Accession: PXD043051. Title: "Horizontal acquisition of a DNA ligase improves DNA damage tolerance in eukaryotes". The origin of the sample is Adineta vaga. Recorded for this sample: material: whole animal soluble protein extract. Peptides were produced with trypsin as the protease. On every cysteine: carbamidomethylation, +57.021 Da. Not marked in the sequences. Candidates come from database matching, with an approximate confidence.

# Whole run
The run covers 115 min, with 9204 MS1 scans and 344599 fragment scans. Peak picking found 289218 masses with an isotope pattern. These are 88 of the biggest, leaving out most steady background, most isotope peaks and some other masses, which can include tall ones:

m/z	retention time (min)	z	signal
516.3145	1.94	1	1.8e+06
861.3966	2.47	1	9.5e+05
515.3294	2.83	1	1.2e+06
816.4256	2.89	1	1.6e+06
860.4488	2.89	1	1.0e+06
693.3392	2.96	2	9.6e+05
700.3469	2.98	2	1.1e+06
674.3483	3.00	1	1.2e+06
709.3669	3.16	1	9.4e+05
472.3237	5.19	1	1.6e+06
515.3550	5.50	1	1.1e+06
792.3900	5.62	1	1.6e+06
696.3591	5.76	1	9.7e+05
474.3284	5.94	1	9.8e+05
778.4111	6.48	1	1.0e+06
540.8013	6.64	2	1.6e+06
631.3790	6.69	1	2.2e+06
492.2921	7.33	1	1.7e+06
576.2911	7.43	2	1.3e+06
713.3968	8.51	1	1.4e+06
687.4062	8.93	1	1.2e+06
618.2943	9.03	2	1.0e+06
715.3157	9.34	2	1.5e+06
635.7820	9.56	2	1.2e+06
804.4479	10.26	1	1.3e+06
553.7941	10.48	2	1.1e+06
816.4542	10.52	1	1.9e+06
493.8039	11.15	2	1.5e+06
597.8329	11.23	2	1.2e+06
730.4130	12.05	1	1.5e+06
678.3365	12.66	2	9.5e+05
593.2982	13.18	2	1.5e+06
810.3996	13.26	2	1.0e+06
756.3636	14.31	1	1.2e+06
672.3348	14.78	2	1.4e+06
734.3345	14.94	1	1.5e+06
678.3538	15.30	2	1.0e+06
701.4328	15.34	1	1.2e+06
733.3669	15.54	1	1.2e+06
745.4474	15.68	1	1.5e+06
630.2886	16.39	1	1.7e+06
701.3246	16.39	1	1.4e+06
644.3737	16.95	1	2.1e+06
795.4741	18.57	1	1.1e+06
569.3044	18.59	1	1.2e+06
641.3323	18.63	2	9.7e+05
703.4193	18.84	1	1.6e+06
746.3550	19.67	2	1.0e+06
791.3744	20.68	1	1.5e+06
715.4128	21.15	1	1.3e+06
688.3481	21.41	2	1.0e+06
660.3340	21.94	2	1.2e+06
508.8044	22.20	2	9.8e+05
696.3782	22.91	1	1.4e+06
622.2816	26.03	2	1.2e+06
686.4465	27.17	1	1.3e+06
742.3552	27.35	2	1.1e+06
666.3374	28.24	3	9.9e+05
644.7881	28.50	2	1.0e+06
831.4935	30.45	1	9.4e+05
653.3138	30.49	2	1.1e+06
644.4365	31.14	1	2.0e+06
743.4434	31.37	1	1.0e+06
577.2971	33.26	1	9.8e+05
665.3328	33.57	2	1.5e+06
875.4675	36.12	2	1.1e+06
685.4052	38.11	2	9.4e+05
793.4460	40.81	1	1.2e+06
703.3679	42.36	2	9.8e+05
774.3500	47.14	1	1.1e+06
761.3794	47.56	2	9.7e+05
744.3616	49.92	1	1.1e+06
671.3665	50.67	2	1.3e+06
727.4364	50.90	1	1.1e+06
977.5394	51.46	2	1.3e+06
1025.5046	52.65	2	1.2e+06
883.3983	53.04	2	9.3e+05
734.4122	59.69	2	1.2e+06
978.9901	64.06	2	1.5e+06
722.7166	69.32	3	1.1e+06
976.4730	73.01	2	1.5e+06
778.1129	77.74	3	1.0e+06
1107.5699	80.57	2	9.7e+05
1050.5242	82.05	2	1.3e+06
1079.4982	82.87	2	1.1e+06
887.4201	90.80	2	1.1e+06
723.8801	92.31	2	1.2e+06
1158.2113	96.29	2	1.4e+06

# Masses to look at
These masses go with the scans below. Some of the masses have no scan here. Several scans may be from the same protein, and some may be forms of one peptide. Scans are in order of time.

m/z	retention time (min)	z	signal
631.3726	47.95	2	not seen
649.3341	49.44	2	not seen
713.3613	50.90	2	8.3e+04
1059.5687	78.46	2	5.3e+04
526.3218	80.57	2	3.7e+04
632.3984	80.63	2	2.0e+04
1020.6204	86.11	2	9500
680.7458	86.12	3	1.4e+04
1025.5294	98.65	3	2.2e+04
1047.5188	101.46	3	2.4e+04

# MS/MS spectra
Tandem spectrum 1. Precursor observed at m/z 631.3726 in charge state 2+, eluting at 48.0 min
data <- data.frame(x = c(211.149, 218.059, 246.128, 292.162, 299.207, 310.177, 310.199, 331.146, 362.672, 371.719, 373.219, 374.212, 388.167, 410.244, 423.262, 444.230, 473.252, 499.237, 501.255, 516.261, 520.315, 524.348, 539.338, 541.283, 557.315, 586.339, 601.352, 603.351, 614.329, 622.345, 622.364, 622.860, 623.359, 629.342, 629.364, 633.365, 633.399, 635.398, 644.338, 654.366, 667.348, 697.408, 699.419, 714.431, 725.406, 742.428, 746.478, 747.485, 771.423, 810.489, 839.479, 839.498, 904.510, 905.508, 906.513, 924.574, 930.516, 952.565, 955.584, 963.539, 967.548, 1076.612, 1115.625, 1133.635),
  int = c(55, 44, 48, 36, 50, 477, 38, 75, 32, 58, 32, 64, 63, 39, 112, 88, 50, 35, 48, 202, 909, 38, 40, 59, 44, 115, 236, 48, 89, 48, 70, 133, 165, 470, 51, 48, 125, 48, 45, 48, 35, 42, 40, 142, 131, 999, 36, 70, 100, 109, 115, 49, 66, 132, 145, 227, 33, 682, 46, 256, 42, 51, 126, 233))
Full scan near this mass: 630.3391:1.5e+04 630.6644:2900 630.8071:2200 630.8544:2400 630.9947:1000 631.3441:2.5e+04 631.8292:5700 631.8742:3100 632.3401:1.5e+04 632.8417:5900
Possible peptides:
1. KGIGCILPIYK: 99%
Peak assignments: {"218.059": "int(GC)", "299.207": "b3", "310.177": "y2", "331.146": "int(IGC)", "371.719": "b7^2+", "388.167": "int(GIGC)", "423.262": "y3", "444.230": "int(IGCI)", "499.237": "b5-NH3", "516.261": "b5", "520.315": "y4", "601.352": "a6", "622.364": "precursor-H2O^2+", "622.860": "precursor-NH3^2+", "623.359": "precursor-NH3^2+ M+1", "629.342": "b6", "633.399": "y5", "714.431": "a7", "725.406": "b7-NH3", "742.428": "b7", "746.478": "y6", "839.479": "b8", "906.513": "y7", "924.574": "a9", "952.565": "b9", "963.539": "y8", "1076.612": "y9", "1115.625": "b10", "1133.635": "y10"}

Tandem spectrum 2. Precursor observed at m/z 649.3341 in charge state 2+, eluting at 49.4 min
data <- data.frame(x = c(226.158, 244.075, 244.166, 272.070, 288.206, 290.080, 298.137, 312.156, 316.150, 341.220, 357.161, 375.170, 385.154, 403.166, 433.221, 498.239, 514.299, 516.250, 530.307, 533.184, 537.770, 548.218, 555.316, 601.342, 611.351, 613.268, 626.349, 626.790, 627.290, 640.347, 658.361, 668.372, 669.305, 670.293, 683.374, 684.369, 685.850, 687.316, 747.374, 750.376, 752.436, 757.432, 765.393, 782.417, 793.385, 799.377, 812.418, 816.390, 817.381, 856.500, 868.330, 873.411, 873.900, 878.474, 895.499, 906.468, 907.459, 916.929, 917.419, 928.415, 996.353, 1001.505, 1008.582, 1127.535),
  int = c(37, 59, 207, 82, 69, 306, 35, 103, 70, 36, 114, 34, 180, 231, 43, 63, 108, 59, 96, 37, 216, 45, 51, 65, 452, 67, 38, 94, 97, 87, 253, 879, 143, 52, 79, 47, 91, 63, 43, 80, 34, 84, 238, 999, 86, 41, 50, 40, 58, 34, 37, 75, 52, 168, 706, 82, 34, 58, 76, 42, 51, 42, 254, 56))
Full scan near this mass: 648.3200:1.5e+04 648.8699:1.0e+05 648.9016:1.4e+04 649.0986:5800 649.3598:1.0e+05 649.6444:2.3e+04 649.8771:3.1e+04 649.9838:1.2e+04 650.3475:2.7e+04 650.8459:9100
Possible peptides:
1. ECILNGPPELR: 99%
Peak assignments: {"272.070": "b2-H2O", "288.206": "y2", "290.080": "b2", "341.220": "int(ILN)", "375.170": "a3", "385.154": "b3-H2O", "403.166": "b3", "498.239": "b4-H2O", "514.299": "y4", "516.250": "b4", "611.351": "y5", "613.268": "b5-NH3", "668.372": "y6", "669.305": "b6-H2O", "670.293": "b6-NH3", "687.316": "b6", "765.393": "y7-NH3", "782.417": "y7", "878.474": "y8-NH3", "895.499": "y8", "1008.582": "y9"}

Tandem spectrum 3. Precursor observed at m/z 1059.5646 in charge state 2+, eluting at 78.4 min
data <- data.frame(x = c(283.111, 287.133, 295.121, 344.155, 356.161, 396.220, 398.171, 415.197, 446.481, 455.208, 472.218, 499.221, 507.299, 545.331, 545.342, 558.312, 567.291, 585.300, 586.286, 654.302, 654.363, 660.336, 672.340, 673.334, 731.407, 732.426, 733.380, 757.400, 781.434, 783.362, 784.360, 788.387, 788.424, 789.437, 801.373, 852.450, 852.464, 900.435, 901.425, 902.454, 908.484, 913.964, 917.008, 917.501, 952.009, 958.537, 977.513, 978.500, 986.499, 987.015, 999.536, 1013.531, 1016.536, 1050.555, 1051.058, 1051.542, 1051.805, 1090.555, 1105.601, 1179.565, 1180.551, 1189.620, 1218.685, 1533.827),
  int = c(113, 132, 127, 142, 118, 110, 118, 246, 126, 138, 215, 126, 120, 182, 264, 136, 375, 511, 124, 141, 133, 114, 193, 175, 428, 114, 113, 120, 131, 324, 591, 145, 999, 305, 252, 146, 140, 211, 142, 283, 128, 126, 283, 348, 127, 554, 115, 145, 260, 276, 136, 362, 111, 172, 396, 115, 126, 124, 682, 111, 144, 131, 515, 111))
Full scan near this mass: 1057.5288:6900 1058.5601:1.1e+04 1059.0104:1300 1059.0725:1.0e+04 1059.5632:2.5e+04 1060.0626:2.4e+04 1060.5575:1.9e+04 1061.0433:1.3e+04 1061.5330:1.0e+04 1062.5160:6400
Possible peptides:
1. SGAAQGLSEVIFGLGADRLEK: 99%
Peak assignments: {"287.133": "b4", "398.171": "b5-NH3", "415.197": "b5", "472.218": "b6", "545.342": "y4", "567.291": "b7-H2O", "585.300": "b7", "672.340": "b8", "731.407": "y6", "783.362": "b9-H2O", "784.360": "b9-NH3", "788.424": "y7", "801.373": "b9", "852.464": "y16^2+", "900.435": "b10", "952.009": "y18^2+", "958.537": "y9", "977.513": "b20-H2O^2+", "986.499": "b20^2+", "1013.531": "b11", "1050.555": "precursor-H2O^2+", "1051.058": "precursor-NH3^2+", "1105.601": "y10", "1218.685": "y11", "1533.827": "y14"}

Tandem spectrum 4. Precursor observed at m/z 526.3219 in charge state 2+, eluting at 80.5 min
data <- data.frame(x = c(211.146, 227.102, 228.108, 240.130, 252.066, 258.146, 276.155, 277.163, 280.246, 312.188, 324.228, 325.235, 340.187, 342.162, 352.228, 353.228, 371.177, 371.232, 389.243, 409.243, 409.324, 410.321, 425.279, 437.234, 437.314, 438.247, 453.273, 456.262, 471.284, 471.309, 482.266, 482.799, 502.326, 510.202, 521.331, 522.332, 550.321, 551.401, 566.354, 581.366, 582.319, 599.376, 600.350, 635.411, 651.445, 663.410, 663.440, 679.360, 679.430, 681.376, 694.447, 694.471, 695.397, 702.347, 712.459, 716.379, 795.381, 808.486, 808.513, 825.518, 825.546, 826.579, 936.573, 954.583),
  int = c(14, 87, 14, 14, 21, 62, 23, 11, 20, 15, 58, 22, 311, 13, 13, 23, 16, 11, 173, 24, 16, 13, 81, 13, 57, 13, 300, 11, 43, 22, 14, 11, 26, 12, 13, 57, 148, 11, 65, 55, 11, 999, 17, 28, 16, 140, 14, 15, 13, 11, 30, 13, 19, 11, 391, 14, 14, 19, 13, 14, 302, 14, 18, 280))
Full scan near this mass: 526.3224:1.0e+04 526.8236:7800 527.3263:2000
Possible peptides:
1. PEIIPILEK: 99%
Peak assignments: {"211.146": "int(IP)", "227.102": "b2", "258.146": "y2-H2O", "276.155": "y2", "312.188": "a3", "324.228": "int(IIP)", "340.187": "b3", "371.232": "y3-H2O", "389.243": "y3", "425.279": "a4", "437.314": "int(IIPI)", "453.273": "b4", "502.326": "y4", "522.332": "a5", "550.321": "b5", "581.366": "y5-H2O", "599.376": "y5", "635.411": "a6", "663.410": "b6", "694.447": "y6-H2O", "712.459": "y6", "808.513": "y7-NH3", "825.546": "y7", "936.573": "y8-H2O", "954.583": "y8"}

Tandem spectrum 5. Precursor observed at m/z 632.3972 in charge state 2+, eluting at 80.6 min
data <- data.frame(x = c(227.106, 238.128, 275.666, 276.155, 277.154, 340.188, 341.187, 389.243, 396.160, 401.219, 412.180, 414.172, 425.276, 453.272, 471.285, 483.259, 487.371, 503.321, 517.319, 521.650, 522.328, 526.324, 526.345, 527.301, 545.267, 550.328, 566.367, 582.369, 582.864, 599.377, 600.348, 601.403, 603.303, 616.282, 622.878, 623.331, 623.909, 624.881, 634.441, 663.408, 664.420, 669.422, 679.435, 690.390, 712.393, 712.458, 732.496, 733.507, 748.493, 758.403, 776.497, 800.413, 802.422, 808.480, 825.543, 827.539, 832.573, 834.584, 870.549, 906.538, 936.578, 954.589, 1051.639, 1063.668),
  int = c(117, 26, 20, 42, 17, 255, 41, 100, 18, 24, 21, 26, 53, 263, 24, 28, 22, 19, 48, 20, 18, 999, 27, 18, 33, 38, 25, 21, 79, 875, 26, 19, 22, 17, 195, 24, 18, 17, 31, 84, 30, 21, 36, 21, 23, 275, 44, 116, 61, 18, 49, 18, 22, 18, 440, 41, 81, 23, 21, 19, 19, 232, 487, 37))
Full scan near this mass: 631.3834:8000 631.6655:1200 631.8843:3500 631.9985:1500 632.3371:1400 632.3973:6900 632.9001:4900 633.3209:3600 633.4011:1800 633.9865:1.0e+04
Compared with scan 4, this peptide measures about 212.15 Da heavier. Shared peaks include that scan's y2, y3, y5, y6, y7 and y8.
Possible peptides:
1. VLPEIIPILEK: 98%
Peak assignments: {"276.155": "y2", "340.188": "int(LPE)", "389.243": "y3", "453.272": "int(LPEI)", "517.319": "y9-H2O^2+", "526.324": "y9^2+", "582.864": "y10^2+", "599.377": "y5", "663.408": "int(PEIIPI)", "712.458": "y6", "825.543": "y7", "936.578": "y8-H2O", "954.589": "y8", "1051.639": "y9"}

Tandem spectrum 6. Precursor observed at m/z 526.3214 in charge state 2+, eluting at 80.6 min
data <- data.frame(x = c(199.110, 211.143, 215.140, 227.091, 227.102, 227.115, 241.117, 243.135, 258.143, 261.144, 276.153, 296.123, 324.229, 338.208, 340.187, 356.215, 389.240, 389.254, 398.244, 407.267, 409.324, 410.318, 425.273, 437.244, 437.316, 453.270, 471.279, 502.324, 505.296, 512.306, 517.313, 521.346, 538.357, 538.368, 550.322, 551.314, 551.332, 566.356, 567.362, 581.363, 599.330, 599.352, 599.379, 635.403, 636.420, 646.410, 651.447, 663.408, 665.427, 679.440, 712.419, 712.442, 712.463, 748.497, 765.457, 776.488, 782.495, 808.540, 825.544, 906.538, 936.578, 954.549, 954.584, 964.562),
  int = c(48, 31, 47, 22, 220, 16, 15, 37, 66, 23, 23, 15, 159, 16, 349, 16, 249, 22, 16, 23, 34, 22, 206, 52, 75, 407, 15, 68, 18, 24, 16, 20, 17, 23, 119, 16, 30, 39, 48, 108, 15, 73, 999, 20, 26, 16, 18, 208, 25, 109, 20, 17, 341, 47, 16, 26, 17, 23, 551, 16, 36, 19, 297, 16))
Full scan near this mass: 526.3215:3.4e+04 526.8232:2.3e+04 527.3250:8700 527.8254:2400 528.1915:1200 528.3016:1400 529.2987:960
The same precursor as scan 4 and at about the same time. Shared peaks include that scan's b6, y2, y3, y4, y5, y6, y7 and y8.
Possible peptides:
1. PEIIPILEK: 99%
Peak assignments: {"199.110": "a2", "211.143": "int(IP)", "215.140": "int(EI-CO)", "227.102": "b2", "243.135": "int(EI)", "258.143": "y2-H2O", "276.153": "y2", "324.229": "int(IIP)", "338.208": "int(EII-H2O)", "340.187": "b3", "356.215": "int(EII)", "389.240": "y3", "425.273": "a4", "453.270": "b4", "502.324": "y4", "517.313": "precursor-H2O^2+", "550.322": "b5", "581.363": "y5-H2O", "599.379": "y5", "663.408": "b6", "712.463": "y6", "748.497": "a7", "776.488": "b7", "825.544": "y7", "936.578": "y8-H2O", "954.584": "y8"}

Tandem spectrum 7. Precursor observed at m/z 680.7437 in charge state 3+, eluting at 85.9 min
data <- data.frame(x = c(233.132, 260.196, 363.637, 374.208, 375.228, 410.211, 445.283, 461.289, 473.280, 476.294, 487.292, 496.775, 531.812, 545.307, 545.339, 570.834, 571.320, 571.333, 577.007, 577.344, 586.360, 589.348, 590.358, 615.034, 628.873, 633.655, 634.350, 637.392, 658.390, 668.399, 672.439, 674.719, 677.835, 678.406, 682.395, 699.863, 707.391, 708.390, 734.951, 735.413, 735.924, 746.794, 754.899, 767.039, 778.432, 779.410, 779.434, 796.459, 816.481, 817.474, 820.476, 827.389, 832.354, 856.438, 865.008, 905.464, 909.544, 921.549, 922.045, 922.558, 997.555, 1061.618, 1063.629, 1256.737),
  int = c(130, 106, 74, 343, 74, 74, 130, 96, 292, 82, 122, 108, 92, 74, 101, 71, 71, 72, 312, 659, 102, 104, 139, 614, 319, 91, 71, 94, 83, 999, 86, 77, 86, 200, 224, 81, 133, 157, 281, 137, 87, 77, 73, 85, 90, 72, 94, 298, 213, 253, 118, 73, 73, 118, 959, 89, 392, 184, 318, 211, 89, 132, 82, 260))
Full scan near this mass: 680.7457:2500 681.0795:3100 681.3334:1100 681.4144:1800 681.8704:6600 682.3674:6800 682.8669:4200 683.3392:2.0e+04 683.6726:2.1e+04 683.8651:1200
Possible peptides:
1. VVLPYLVPHLIQPPVDIK: 99%
Peak assignments: {"260.196": "y2", "374.208": "int(LPY)", "375.228": "y3", "461.289": "int(PHLI)", "473.280": "int(VLPY)", "487.292": "int(LPYL)", "577.007": "y15^3+", "589.348": "int(PHLIQ)", "628.873": "y11^2+", "668.399": "y6", "678.406": "y12^2+", "707.391": "int(PYLVPH)", "734.951": "y13^2+", "779.434": "y7-NH3", "796.459": "y7", "816.481": "y14^2+", "865.008": "y15^2+", "909.544": "y8", "921.549": "y16^2+", "922.045": "y16^2+ M+1", "1256.737": "y11"}

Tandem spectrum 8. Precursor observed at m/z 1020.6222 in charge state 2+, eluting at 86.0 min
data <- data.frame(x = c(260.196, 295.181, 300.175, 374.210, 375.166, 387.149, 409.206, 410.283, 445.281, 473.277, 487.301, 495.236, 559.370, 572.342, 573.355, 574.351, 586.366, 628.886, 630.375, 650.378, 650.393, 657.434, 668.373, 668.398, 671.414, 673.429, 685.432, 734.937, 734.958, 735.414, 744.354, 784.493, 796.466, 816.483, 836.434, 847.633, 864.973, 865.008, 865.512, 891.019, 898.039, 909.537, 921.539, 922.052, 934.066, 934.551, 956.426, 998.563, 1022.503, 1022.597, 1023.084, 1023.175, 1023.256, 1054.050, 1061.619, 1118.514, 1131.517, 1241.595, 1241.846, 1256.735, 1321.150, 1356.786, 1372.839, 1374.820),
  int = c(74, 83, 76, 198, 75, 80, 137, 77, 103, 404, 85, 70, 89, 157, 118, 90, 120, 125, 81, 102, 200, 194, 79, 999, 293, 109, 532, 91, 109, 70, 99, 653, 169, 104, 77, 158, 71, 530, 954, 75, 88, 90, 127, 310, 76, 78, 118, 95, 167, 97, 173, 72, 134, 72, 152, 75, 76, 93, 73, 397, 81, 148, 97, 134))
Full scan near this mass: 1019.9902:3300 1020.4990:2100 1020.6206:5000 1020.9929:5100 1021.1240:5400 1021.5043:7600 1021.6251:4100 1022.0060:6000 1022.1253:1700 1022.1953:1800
Same neutral mass as scan 7, at another charge and at about the same time. The peaks in common include scan 7's y6, y7, y8, y11, y13^2+, y14^2+, y15^2+ and y16^2+.
Possible peptides:
1. VVLPYLVPHLIQPPVDIK: 99%
Peak assignments: {"260.196": "y2", "374.210": "int(LPY)", "409.206": "int(PPVD)", "473.277": "int(VLPY)", "572.342": "b5", "650.393": "y6-H2O", "657.434": "a6", "668.398": "y6", "685.432": "b6", "734.958": "y13^2+", "784.493": "b7", "796.466": "y7", "816.483": "y14^2+", "865.008": "y15^2+", "865.512": "y15^2+ M+1", "891.019": "b16^2+", "909.537": "y8", "921.539": "y16^2+", "1256.735": "y11", "1372.839": "b12"}

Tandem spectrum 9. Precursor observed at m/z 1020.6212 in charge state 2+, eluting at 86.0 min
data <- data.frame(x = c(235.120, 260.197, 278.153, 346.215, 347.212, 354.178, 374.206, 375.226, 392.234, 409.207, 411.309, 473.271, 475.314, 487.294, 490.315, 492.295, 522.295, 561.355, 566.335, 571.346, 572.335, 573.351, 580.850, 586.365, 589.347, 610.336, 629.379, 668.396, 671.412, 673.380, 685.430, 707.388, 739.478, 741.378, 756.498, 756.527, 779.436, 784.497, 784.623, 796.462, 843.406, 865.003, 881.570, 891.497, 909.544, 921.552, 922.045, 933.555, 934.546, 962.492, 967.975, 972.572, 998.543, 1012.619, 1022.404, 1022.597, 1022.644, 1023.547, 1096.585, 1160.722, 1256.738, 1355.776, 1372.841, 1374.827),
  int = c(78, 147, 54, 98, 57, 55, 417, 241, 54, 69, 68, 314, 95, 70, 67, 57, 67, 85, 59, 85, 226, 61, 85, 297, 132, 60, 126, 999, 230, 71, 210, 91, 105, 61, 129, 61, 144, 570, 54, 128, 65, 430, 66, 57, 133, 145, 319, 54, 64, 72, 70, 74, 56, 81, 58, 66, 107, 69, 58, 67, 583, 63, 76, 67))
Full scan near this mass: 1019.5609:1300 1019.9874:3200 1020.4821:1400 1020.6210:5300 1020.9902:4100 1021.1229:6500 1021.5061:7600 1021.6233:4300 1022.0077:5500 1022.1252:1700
Same precursor as scan 8 and at about the same time. Shared peaks include that scan's b12, y2, y6, y7, y8, y11, y15^2+ and y16^2+.
Possible peptides:
1. VVLPYLVPHLIQPPVDIK: 99%
Peak assignments: {"235.120": "int(PH)", "260.197": "y2", "374.206": "int(LPY)", "375.226": "y3", "409.207": "int(PPVD)", "487.294": "int(LPYL)", "492.295": "int(HLIQ)", "522.295": "int(PPVDI)", "571.346": "y5", "589.347": "int(PHLIQ)", "668.396": "y6", "685.430": "b6", "707.388": "int(PYLVPH)", "779.436": "y7-NH3", "784.497": "b7", "796.462": "y7", "865.003": "y15^2+", "909.544": "y8", "921.552": "y16^2+", "1256.738": "y11", "1372.841": "b12"}

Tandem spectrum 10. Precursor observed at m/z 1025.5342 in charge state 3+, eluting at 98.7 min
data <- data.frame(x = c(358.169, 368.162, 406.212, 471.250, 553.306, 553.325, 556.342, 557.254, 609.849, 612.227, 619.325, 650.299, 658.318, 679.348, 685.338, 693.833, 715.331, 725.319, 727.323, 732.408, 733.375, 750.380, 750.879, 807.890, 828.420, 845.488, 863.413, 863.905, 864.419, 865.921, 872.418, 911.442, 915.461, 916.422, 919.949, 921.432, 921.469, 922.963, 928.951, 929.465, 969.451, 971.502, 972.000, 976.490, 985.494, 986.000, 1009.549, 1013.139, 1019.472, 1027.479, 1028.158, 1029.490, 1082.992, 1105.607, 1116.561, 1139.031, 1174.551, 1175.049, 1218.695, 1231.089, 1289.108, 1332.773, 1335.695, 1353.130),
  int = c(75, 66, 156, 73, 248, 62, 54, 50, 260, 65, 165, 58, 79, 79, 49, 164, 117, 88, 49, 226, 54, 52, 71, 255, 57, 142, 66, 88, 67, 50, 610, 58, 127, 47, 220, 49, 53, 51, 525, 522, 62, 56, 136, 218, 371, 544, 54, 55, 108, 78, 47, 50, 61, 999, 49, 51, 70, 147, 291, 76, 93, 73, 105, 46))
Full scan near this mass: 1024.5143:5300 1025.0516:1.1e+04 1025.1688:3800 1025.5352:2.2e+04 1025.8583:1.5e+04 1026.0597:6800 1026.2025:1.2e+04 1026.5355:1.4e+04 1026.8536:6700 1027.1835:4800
Possible peptides:
1. TFENLHSSIGTQALDEILPYLLNVMQK: 99%
Peak assignments: {"406.212": "y3", "553.306": "y9^2+", "609.849": "y10^2+", "619.325": "y5", "658.318": "b12^2+", "693.833": "b13^2+", "725.319": "b6-NH3", "732.408": "y6", "750.380": "b14^2+", "750.879": "b14^2+ M+1", "807.890": "b15^2+", "845.488": "y7", "863.413": "b16-H2O^2+", "863.905": "b16-NH3^2+", "872.418": "b16^2+", "916.422": "b8", "919.949": "b17-H2O^2+", "928.951": "b17^2+", "976.490": "b18-H2O^2+", "985.494": "b18^2+", "986.000": "b18^2+ M+1", "1029.490": "b9", "1105.607": "y9", "1218.695": "y10"}

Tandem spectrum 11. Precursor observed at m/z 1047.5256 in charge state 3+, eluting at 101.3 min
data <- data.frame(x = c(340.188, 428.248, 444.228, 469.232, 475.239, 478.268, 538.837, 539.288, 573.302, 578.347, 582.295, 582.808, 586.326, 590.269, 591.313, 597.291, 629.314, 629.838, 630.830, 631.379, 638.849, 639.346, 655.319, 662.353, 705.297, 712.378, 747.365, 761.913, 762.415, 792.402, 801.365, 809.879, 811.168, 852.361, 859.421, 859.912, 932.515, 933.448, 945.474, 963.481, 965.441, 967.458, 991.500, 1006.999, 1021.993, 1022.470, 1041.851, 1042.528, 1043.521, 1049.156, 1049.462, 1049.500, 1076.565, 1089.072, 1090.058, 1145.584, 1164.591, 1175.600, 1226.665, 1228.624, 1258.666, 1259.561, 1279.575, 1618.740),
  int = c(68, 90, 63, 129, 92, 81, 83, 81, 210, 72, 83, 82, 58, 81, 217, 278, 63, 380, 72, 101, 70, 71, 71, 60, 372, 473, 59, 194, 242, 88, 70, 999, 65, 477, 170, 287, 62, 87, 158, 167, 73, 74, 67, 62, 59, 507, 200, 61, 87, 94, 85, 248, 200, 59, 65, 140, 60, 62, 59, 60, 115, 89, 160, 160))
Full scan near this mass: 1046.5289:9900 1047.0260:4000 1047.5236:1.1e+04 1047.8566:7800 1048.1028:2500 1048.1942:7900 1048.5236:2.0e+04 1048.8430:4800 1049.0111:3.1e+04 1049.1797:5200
Possible peptides:
1. IINSYAETAISLFVPELEQGLFDDNWR: 99%
Peak assignments: {"340.188": "int(PEL)", "428.248": "b4", "469.232": "int(PELE)", "475.239": "y3", "573.302": "b5-H2O", "590.269": "y4", "591.313": "b5", "597.291": "int(PELEQ)", "662.353": "b6", "705.297": "y5", "801.365": "y13-NH3^2+", "809.879": "y13^2+", "852.361": "y6", "859.421": "y14^2+", "945.474": "b9-H2O", "963.481": "b9", "965.441": "y7", "1022.470": "y8", "1041.851": "precursor-NH3^3+", "1076.565": "b10", "1145.584": "b11-H2O", "1175.600": "y20^2+", "1258.666": "b12-H2O", "1279.575": "y10", "1618.740": "y13"}

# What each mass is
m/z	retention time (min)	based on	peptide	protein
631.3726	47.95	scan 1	KGIGCILPIYK	TOG domain-containing protein (A0A815IIE7)
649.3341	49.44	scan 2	ECILNGPPELR	TOG domain-containing protein (A0A815IIE7)
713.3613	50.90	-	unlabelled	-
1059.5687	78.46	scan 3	SGAAQGLSEVIFGLGADRLEK	TOG domain-containing protein (A0A815IIE7)
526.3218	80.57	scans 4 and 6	PEIIPILEK	TOG domain-containing protein (A0A815IIE7)
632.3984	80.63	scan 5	VLPEIIPILEK	TOG domain-containing protein (A0A815IIE7)
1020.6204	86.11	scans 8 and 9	VVLPYLVPHLIQPPVDIK	TOG domain-containing protein (A0A815IIE7)
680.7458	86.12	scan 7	VVLPYLVPHLIQPPVDIK	TOG domain-containing protein (A0A815IIE7)
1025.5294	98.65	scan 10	TFENLHSSIGTQALDEILPYLLNVMQK	TOG domain-containing protein (A0A815IIE7)
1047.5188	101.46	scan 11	IINSYAETAISLFVPELEQGLFDDNWR	TOG domain-containing protein (A0A815IIE7)

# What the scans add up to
- Scans 1, 2, 3, 4, 5, 6, 7, 8, 9, 10 and 11: 8 peptides of TOG domain-containing protein (XAT740_LOCUS32295, A0A815IIE7, Adineta ricciae). These scans cover residues 1669-1689, 1759-1785, 1915-1925, 1983-2009, 2051-2068 and 2236-2257 of its 2434 residues.